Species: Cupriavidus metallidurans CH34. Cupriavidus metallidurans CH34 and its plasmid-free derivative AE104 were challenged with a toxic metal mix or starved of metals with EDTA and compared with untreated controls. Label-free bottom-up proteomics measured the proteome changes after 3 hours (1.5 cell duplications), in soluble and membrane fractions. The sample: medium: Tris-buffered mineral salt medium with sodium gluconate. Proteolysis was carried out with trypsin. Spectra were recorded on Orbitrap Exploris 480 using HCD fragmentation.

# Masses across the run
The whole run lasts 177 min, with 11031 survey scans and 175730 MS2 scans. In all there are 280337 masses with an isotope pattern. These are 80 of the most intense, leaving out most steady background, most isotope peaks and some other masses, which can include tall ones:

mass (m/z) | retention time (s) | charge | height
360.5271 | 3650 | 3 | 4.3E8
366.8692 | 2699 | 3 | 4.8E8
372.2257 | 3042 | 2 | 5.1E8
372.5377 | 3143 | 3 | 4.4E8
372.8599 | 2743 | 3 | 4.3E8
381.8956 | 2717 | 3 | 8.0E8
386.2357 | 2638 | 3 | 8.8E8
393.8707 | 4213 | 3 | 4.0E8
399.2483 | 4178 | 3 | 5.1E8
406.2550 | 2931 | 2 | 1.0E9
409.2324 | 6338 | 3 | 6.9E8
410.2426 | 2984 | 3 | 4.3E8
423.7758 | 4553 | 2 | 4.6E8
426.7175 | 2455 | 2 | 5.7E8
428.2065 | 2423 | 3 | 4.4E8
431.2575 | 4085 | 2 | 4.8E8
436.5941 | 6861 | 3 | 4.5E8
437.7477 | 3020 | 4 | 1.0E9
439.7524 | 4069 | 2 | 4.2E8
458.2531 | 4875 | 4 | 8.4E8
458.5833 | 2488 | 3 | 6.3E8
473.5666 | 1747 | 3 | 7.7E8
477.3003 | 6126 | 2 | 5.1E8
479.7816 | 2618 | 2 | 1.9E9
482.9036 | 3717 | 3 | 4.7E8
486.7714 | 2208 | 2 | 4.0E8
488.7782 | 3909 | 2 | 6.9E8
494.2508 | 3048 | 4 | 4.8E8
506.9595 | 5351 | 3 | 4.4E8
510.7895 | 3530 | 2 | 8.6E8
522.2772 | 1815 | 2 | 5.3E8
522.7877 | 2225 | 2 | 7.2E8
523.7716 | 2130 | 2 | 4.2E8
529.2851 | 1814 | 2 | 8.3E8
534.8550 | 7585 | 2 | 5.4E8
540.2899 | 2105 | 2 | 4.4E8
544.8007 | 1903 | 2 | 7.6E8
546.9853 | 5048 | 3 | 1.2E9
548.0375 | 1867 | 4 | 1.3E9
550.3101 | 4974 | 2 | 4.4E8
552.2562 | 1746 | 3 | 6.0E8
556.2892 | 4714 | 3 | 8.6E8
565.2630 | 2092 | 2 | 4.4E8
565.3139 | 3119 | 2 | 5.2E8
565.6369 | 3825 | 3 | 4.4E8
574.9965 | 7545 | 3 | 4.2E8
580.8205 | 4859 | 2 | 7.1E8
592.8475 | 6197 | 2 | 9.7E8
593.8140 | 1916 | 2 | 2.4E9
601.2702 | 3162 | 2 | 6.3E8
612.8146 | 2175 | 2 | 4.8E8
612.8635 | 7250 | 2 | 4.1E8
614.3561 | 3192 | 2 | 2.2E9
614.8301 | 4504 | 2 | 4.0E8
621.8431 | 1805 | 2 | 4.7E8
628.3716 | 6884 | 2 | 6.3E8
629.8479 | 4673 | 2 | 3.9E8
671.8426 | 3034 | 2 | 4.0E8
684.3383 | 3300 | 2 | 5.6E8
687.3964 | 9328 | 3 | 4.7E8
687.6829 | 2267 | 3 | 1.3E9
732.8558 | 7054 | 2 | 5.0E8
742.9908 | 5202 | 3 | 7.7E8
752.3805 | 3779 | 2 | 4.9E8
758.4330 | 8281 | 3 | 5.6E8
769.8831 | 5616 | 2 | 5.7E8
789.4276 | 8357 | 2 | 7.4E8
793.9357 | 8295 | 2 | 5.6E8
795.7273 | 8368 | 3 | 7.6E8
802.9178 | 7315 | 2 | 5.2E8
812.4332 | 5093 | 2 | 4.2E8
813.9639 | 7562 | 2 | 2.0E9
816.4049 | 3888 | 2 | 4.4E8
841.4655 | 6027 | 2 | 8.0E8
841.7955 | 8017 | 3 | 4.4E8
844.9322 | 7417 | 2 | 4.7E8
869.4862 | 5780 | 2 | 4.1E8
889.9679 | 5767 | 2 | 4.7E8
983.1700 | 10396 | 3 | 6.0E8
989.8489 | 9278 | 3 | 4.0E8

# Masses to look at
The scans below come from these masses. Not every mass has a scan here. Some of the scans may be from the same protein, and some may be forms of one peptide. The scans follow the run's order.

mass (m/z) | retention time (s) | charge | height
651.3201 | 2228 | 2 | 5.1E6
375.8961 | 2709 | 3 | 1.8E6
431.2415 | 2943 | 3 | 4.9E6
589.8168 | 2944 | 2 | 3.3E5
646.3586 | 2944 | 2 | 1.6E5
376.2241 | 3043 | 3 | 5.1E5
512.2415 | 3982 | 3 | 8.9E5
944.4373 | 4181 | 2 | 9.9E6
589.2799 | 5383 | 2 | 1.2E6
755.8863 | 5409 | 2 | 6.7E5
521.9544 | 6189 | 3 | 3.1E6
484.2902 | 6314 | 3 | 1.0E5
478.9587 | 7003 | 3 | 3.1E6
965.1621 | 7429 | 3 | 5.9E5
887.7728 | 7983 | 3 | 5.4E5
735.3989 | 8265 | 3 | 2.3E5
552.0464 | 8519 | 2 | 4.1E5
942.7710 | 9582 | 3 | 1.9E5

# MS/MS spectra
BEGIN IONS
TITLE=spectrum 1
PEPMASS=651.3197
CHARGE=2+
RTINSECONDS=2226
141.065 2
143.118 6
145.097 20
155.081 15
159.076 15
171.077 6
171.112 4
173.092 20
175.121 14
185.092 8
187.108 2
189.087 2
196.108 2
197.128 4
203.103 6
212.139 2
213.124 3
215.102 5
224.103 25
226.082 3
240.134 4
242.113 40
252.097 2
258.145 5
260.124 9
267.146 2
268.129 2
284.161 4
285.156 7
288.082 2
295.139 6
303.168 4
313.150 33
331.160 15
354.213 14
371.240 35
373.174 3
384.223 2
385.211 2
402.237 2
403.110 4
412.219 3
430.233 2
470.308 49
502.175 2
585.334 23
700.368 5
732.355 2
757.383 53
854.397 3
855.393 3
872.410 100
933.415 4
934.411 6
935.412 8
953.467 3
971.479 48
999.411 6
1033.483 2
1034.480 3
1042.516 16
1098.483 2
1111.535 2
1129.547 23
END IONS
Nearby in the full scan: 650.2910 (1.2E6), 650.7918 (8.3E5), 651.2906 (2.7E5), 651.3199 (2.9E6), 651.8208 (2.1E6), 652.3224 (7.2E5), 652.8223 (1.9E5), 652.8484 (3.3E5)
Annotation: 175.121 is y1, 371.240 is y3, 470.308 is y4, 585.334 is y5, 700.368 is y6, 757.383 is y7, 872.410 is y8, 971.479 is y9, 1042.516 is y10, 1129.547 is y11, 173.092 is b2, 260.124 is b3, 331.160 is b4, 430.233 is b5, 354.213 is y3-NH3, 854.397 is y8-H2O, 953.467 is y9-H2O, 1111.535 is y11-H2O, 155.081 is b2-H2O, 242.113 is b3-H2O, 313.150 is b4-H2O, 412.219 is b5-H2O, 145.097 is a2, 303.168 is a4, 402.237 is a5, 141.065 is int SA-H2O, 143.118 is int AV-CO, 159.076 is int SA, 171.077 is int TS-H2O, 171.112 is int AV, 187.108 is int VD-CO, 189.087 is int TS, 197.128 is int VP, 215.102 is int VD, 240.134 is int SAV-H2O, 258.145 is int SAV, 288.082 is int DGD, 373.174 is int SAVD, 403.110 is int DGDD
Proposed peptide: ATSAVDGDDVPVR [99%]

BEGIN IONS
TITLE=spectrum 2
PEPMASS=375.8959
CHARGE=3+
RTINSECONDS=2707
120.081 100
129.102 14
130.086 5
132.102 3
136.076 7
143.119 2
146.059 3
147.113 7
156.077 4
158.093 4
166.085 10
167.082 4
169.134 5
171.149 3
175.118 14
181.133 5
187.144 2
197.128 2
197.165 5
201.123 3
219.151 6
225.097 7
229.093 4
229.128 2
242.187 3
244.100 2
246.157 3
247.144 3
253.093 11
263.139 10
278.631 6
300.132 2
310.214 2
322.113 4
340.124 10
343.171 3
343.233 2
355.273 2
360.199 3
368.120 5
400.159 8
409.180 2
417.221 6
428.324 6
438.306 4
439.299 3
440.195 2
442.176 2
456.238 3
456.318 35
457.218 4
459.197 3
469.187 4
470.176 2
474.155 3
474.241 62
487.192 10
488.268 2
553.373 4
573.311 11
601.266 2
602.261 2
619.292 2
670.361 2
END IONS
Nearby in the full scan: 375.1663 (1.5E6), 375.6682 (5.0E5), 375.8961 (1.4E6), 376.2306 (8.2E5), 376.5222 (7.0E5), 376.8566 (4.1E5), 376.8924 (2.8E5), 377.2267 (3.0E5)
Annotation: 175.118 is y1, 246.157 is y2, 360.199 is y3, 417.221 is y4, 474.241 is y5, 573.311 is y6, 670.361 is y7, 242.187 is b2, 343.233 is b3, 456.318 is b4, 553.373 is b5, 158.093 is y1-NH3, 229.128 is y2-NH3, 343.171 is y3-NH3, 457.218 is y5-NH3, 438.306 is b4-H2O, 428.324 is a4, 229.093 is int GGN, 300.132 is int GGNA, 310.214 is int LPV
Proposed peptide: KLTLPVGGNAR [99%]

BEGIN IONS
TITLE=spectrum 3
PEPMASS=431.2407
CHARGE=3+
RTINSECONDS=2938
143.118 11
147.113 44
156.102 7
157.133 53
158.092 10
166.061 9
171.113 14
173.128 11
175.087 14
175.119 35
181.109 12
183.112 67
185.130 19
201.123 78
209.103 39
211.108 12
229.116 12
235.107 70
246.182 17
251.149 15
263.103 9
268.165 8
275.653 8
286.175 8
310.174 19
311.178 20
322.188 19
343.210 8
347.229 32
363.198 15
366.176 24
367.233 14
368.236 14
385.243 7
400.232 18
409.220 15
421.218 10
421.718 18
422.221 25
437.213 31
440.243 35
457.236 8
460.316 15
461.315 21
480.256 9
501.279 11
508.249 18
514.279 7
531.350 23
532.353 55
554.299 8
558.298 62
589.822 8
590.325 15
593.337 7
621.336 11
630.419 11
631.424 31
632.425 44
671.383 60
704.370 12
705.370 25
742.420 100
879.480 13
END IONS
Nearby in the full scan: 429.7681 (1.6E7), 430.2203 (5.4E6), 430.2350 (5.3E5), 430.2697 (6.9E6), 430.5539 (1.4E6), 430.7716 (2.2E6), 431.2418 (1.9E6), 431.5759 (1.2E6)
Annotation: 175.119 is y1, 343.210 is y3, 400.232 is y4, 501.279 is y5, 558.298 is y6, 671.383 is y7, 742.420 is y8, 879.480 is y9, 440.243 is y9(2+), 554.299 is y11(2+), 589.822 is y12(2+), 185.130 is b2, 275.653 is b5(2+), 621.336 is b6, 158.092 is y1-NH3, 363.198 is y8-NH3(2+), 157.133 is a2, 593.337 is a6, 322.188 is int LHA, 366.176 is int DLH, 437.213 is int ADLH
Proposed peptide: LADLHAIGTGPAR [99%]
Likely co-fragmented peptide: EVVAITVK [z=2] - 147.113 is y1, 229.116 is b2, 246.182 is y2, 347.229 is y3, 460.316 is y4, 531.350 is y5, 630.419 is y6

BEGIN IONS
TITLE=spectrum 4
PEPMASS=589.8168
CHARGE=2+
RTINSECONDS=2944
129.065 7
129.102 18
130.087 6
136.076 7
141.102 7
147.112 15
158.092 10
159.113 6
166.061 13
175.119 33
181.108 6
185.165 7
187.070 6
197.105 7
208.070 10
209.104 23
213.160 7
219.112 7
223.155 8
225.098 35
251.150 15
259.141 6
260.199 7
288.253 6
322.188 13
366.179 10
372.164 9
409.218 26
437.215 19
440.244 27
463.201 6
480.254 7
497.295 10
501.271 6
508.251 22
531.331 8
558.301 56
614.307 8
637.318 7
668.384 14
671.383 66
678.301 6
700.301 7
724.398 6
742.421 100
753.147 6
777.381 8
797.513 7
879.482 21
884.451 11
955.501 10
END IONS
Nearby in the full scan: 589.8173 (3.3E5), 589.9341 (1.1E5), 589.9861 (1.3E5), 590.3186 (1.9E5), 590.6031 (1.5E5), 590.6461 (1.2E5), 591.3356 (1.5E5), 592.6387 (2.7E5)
Relative to scan 3, this peptide measures about 113.08 Da lighter. The peaks in common include that scan's y1, y6, y7, y8, y9 and y9(2+). Shifted by that mass: scan 3's b6 to 508.251 (b5 here).
Annotation: 175.119 is y1, 558.301 is y6, 671.383 is y7, 742.421 is y8, 879.482 is y9, 440.244 is y9(2+), 187.070 is b2, 437.215 is b4, 508.251 is b5, 158.092 is y1-NH3, 409.218 is a4, 480.254 is a5, 181.108 is int HA-CO, 209.104 is int HA, 223.155 is int LH-CO, 251.150 is int LH, 322.188 is int LHA, 366.179 is int DLH
Proposed peptide: ADLHAIGTGPAR [99%]

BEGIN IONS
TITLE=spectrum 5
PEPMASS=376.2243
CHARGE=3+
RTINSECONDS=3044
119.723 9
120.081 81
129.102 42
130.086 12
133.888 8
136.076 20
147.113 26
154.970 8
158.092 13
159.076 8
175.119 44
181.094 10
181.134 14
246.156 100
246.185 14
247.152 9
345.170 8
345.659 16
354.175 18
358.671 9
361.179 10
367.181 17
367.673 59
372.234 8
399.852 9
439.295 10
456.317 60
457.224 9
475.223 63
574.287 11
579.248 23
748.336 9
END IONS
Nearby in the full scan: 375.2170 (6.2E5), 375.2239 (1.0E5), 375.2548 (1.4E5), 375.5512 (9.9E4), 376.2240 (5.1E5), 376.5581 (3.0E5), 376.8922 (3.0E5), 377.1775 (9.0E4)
Compared with scan 2, the neutral mass is about 0.99 Da heavier. Recurring here: that scan's b4, y1 and y2. Shifted by that mass: scan 2's y3 to 361.179, y5 to 475.223, y6 to 574.287.
Annotation: 175.119 is y1, 246.156 is y2, 361.179 is y3, 181.094 is y3(2+), 475.223 is y5, 574.287 is y6, 456.317 is b4, 158.092 is y1-NH3, 439.295 is b4-NH3
Proposed peptide: KLTLPVGGN[Deamidated]AR [99%]

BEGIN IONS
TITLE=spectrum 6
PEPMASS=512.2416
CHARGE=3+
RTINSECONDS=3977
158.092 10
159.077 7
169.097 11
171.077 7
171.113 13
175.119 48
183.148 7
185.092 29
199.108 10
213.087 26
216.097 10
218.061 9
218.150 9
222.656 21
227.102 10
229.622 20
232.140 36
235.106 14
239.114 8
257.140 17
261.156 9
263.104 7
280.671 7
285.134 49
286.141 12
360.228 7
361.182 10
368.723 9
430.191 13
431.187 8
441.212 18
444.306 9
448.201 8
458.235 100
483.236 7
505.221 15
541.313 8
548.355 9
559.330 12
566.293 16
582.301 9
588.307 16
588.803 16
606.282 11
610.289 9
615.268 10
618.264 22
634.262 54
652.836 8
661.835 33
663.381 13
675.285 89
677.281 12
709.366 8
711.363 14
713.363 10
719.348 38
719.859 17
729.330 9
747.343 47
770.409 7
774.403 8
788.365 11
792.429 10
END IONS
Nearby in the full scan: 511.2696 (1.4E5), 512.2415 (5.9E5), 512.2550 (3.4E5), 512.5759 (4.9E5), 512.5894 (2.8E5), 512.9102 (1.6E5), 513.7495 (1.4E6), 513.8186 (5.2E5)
Annotation: 175.119 is y1, 232.140 is y2, 361.182 is y3, 458.235 is y4, 229.622 is y4(2+), 618.264 is y5, 675.285 is y6, 788.365 is y7, 285.134 is b2, 448.201 is b3, 505.221 is b4, 634.262 is b5, 747.343 is b6, 158.092 is y1-NH3, 441.212 is y4-NH3, 430.191 is b3-H2O, 729.330 is b6-H2O, 257.140 is a2, 719.348 is a6, 171.113 is int LG, 199.108 is int PE-CO, 218.061 is int GC[Carbamidomethyl], 227.102 is int PE
Proposed peptide: HFYGELLGC[Carbamidomethyl]PEGR [99%]

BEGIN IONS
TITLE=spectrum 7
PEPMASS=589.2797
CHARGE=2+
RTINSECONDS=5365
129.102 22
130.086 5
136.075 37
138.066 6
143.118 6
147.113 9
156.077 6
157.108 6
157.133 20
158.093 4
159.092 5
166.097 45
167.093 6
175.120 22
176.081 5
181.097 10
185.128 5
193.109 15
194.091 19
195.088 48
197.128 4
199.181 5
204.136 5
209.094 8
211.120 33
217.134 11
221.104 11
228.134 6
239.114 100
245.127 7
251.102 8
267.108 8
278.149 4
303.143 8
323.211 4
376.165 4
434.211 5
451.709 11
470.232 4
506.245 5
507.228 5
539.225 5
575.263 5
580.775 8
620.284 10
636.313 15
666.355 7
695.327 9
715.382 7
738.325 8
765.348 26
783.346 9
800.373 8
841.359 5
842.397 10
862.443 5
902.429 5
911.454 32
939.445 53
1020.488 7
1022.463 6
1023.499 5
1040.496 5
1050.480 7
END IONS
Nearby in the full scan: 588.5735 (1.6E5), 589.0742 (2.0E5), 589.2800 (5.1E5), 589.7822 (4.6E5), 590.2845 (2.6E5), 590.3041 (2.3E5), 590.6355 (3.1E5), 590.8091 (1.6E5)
Annotation: -
Proposed peptide: no reliable match

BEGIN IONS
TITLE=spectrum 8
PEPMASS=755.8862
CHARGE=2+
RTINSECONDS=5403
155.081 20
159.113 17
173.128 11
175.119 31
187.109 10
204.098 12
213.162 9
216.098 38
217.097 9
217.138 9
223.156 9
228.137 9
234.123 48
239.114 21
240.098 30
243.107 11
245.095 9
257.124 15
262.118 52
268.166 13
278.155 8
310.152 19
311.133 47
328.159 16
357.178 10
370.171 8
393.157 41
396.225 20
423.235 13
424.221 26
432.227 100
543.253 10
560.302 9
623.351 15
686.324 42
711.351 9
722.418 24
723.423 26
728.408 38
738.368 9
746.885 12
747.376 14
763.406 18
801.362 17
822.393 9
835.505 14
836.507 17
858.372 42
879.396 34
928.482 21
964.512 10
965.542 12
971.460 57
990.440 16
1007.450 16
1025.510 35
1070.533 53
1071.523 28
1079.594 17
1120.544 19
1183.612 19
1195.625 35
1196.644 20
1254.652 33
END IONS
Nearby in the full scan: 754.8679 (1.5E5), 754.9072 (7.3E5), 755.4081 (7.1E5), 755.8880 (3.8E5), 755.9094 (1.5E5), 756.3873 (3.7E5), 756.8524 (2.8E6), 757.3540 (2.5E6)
Annotation: 175.119 is y1, 686.324 is y5, 801.362 is y6, 858.372 is y7, 971.460 is y8, 1070.533 is y9, 1183.612 is y10, 1254.652 is y11, 257.124 is b2, 328.159 is b3, 239.114 is b2-H2O, 240.098 is b2-NH3, 310.152 is b3-H2O, 311.133 is b3-NH3, 423.235 is b4-H2O, 424.221 is b4-NH3, 746.885 is prec-H2O(2+), 747.376 is prec-NH3(2+)
Proposed peptide: QQAIVLGDFSNYR [99%]

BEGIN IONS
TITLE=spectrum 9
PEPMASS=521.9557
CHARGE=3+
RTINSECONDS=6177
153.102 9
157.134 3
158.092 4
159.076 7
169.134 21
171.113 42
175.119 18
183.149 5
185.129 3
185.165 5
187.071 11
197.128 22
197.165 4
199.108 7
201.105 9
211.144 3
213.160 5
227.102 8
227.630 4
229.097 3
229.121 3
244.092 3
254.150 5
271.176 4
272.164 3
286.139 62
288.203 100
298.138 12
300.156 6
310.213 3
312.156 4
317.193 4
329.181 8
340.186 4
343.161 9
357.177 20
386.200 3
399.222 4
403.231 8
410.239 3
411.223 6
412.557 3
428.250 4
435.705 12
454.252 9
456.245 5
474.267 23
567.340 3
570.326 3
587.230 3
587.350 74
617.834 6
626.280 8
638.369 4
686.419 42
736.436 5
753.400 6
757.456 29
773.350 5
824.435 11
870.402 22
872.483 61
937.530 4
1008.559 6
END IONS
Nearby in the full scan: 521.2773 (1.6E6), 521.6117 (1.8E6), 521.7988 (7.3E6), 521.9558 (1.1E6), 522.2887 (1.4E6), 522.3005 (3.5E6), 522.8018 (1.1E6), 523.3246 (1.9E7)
Annotation: 175.119 is y1, 626.280 is y5, 773.350 is y6, 870.402 is y7, 435.705 is y7(2+), 211.144 is b2, 310.213 is b3, 158.092 is y1-NH3, 183.149 is a2
Proposed peptide: IPVLTGLPFGHC[Carbamidomethyl]PR [90%]
Likely co-fragmented peptide: GIDAVLADLR [z=2] - 171.113 is b2, 286.139 is b3, 288.203 is y2, 357.177 is b4, 403.231 is y3, 456.245 is b5, 474.267 is y4, 587.350 is y5, 686.419 is y6, 757.456 is y7, 872.483 is y8

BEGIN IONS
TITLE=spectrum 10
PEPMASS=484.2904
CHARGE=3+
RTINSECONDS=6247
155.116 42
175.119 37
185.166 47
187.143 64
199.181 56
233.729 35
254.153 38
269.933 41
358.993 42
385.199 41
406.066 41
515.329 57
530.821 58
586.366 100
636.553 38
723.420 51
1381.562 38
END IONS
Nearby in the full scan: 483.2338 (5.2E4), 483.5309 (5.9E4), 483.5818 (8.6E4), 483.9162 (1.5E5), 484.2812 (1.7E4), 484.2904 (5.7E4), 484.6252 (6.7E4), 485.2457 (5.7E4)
Annotation: 175.119 is y1, 515.329 is y5, 586.366 is y6, 723.420 is y7, 530.821 is y10-NH3(2+)
Proposed peptide: M[Oxidation]LLQLLHAGVLAR [90%]

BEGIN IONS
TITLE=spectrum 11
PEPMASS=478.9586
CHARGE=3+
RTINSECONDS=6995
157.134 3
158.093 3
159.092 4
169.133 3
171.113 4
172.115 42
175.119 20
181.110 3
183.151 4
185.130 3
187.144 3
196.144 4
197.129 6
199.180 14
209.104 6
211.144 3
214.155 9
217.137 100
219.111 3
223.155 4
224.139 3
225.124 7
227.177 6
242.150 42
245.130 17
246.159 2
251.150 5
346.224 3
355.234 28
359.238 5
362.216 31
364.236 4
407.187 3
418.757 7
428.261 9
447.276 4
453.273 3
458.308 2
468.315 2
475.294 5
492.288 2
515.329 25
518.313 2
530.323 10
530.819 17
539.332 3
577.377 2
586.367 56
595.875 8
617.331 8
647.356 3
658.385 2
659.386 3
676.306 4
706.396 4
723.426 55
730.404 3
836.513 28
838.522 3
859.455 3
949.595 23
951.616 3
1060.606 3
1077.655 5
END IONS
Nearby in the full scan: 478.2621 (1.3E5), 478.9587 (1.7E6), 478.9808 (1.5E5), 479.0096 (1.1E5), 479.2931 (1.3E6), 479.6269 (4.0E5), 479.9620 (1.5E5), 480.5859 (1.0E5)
Relative to scan 10, this peptide measures about 16.00 Da lighter. The peaks in common include that scan's y1, y5, y6 and y7.
Annotation: 175.119 is y1, 246.159 is y2, 359.238 is y3, 458.308 is y4, 515.329 is y5, 586.367 is y6, 723.426 is y7, 362.216 is y7(2+), 836.513 is y8, 418.757 is y8(2+), 949.595 is y9, 475.294 is y9(2+), 1077.655 is y10, 539.332 is y10(2+), 595.875 is y11(2+), 245.130 is b2, 158.093 is y1-NH3, 706.396 is y7-NH3, 1060.606 is y10-NH3, 530.819 is y10-NH3(2+), 217.137 is a2, 157.134 is int LA-CO, 181.110 is int HA-CO, 185.130 is int LA, 199.180 is int LL-CO, 209.104 is int HA, 214.155 is int LQ-CO, 223.155 is int LH-CO, 227.177 is int LL, 242.150 is int LQ, 251.150 is int LH, 355.234 is int LLQ, 364.236 is int LLH, 468.315 is int LLQL
Proposed peptide: MLLQLLHAGVLAR [99%]

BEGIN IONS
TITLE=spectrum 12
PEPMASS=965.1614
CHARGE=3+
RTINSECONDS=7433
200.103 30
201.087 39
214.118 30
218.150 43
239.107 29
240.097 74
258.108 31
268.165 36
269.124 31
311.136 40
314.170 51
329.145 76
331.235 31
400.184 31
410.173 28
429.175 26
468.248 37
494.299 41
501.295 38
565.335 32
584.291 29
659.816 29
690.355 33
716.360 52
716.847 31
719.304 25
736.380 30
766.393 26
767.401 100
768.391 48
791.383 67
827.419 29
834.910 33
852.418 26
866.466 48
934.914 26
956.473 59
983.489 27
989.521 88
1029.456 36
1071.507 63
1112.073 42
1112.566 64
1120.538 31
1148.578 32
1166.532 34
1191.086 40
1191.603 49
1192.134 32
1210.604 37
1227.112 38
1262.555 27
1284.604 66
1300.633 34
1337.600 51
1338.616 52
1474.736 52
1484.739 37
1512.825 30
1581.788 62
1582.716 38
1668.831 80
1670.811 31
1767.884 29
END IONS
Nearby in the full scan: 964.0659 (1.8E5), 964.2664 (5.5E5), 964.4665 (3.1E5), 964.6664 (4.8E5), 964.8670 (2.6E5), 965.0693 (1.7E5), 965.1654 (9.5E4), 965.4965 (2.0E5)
Annotation: 218.150 is y2, 331.235 is y3, 494.299 is y4, 565.335 is y5, 1474.736 is y13, 1668.831 is y15, 834.910 is y15(2+), 1767.884 is y16, 989.521 is y18(2+), 1112.073 is y21(2+), 314.170 is b3, 1191.603 is b24-H2O(2+), 311.136 is int AEQ-H2O, 329.145 is int AEQ, 400.184 is int AEQA, 1112.566 is y21(2+) iso1
Proposed peptide: IAEQASASGTPIVGHSDFTAFQLAYLAK [90%]

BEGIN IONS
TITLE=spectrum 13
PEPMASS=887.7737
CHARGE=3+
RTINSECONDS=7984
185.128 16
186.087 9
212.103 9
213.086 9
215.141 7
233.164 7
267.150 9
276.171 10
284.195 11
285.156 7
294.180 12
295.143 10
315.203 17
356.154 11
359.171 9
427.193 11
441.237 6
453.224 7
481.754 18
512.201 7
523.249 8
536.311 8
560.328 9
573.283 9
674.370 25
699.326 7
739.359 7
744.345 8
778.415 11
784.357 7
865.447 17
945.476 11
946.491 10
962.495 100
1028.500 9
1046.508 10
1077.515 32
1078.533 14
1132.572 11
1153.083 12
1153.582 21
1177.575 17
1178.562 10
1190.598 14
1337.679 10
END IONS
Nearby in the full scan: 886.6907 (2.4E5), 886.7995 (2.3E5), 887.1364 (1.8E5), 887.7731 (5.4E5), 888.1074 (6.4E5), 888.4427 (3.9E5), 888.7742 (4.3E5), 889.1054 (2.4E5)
Annotation: 294.180 is y2, 536.311 is y4, 778.415 is y7, 865.447 is y8, 962.495 is y9, 481.754 is y9(2+), 1077.515 is y10, 1190.598 is y11, 1337.679 is y12, 276.171 is b2, 560.328 is b5, 945.476 is b9, 1046.508 is b10, 1177.575 is b11, 1028.500 is b10-H2O, 185.128 is int AL, 186.087 is int GQ, 213.086 is int DP, 267.150 is int FF-CO, 285.156 is int GQV, 295.143 is int FF, 427.193 is int PSGNA
Proposed peptide: FKGQVGEQATMFFLDPSGNALEFK [99%]

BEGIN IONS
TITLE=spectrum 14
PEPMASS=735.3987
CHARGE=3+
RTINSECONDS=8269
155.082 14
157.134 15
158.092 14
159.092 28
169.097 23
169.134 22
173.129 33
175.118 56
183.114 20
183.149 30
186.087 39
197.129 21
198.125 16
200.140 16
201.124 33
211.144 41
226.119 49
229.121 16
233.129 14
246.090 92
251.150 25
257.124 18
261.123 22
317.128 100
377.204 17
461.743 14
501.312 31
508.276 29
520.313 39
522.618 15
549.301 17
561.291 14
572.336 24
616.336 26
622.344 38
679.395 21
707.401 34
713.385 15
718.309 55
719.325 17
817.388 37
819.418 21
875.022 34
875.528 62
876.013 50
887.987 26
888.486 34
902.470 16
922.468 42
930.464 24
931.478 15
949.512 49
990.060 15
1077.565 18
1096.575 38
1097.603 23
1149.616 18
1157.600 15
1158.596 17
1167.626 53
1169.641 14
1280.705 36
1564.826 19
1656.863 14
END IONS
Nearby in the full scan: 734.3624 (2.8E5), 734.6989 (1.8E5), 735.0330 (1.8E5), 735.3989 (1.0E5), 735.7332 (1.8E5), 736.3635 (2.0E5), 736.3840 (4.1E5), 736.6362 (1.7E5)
Annotation: 175.118 is y1, 501.312 is y5, 616.336 is y6, 377.204 is y7(2+), 949.512 is y9, 1096.575 is y10, 1167.626 is y11, 1280.705 is y12, 1564.826 is y14, 887.987 is y16(2+), 246.090 is b2, 317.128 is b3, 158.092 is y1-NH3, 1149.616 is y11-H2O, 622.344 is b6-H2O, 888.486 is y16(2+) iso1
Proposed peptide: MNAIPLFHLAFPVHDLAAAR [99%]

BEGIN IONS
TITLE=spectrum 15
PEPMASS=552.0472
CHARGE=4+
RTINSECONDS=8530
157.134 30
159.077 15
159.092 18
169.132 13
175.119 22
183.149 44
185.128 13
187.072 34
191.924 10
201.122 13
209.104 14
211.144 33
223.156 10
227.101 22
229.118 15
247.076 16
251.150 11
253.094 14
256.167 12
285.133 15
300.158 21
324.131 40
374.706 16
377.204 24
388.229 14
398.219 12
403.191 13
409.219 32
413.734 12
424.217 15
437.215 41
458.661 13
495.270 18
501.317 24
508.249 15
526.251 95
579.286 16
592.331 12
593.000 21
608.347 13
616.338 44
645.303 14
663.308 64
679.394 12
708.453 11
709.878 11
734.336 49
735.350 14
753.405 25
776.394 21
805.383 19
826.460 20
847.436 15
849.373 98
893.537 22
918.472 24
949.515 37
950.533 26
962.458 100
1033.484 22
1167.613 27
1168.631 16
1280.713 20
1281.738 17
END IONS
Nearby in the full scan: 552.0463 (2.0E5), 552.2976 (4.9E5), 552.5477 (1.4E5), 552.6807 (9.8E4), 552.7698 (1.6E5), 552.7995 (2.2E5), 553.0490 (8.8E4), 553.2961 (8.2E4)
Against scan 14, this peptide measures about 0.99 Da heavier. The peaks in common include that scan's y1, y5, y6, y7(2+), y9, y11 and y12. Moved by the same mass: that scan's b2 to 247.076.
Annotation: 175.119 is y1, 388.229 is y4, 501.317 is y5, 616.338 is y6, 753.405 is y7, 377.204 is y7(2+), 949.515 is y9, 1167.613 is y11, 1280.713 is y12, 592.331 is y16(3+), 247.076 is b2, 300.158 is y6-NH3(2+)
Proposed peptide: MN[Deamidated]AIPLFHLAFPVHDLAAAR [85%]; else something else [15%]

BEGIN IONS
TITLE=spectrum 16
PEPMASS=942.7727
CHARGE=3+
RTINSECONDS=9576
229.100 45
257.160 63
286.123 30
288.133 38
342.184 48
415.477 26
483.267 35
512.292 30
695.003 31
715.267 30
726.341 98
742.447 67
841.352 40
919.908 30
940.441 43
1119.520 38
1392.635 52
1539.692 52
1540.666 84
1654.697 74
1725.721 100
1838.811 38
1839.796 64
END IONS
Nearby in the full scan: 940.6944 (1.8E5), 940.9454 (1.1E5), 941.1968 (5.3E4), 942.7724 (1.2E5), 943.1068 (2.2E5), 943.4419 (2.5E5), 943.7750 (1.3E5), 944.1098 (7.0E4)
Annotation: 726.341 is y5, 841.352 is y6, 940.441 is y7, 1539.692 is y12, 1654.697 is y13, 1725.721 is y14, 1838.811 is y15, 919.908 is y15(2+), 229.100 is int PM, 286.123 is int GPM, 342.184 is int PML
Proposed peptide: AGGVSFAGPMLLADFGEEHVDSFMWR [90%]

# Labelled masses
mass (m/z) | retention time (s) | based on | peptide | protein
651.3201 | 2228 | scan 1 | ATSAVDGDDVPVR | Dioxygenase/Glyoxalase, bleomycin resistance protein (Q1LDK8)
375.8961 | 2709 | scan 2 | KLTLPVGGNAR | ldcA
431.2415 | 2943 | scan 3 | LADLHAIGTGPAR | ldcA
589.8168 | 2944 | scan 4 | ADLHAIGTGPAR | ldcA
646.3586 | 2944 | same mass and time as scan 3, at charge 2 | LADLHAIGTGPAR | ldcA
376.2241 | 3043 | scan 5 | KLTLPVGGN[Deamidated]AR | ldcA
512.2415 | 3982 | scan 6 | HFYGELLGC[Carbamidomethyl]PEGR | Dioxygenase/Glyoxalase, bleomycin resistance protein (Q1LDK8)
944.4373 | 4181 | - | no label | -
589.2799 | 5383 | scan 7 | no label | -
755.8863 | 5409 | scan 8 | QQAIVLGDFSNYR | ldcA
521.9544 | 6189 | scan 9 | IPVLTGLPFGHC[Carbamidomethyl]PR | ldcA
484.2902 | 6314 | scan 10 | M[Oxidation]LLQLLHAGVLAR | ldcA
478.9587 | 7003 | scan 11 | MLLQLLHAGVLAR | ldcA
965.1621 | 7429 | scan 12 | IAEQASASGTPIVGHSDFTAFQLAYLAK | ldcA
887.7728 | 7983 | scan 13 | FKGQVGEQATMFFLDPSGNALEFK | Dioxygenase/Glyoxalase, bleomycin resistance protein (Q1LDK8)
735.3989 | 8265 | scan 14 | MNAIPLFHLAFPVHDLAAAR | Dioxygenase/Glyoxalase, bleomycin resistance protein (Q1LDK8)
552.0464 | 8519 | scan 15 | MN[Deamidated]AIPLFHLAFPVHDLAAAR | Dioxygenase/Glyoxalase, bleomycin resistance protein (Q1LDK8)
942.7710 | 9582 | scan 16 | AGGVSFAGPMLLADFGEEHVDSFMWR | ldcA

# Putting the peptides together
- Scans 1, 6, 13, 14 and 15: 4 peptides of Dioxygenase/Glyoxalase, bleomycin resistance protein (Rmet_4906, Q1LDK8). These scans cover residues 1-33, 61-73 and 106-129 of its 140 residues.
- Scans 2, 3, 4, 5, 8, 9, 10, 11, 12 and 16: 8 peptides of L,D-carboxypeptidase A (ldcA, Q1LN19). These scans cover residues 57-69, 93-146, 216-241 and 264-288 of its 306 residues.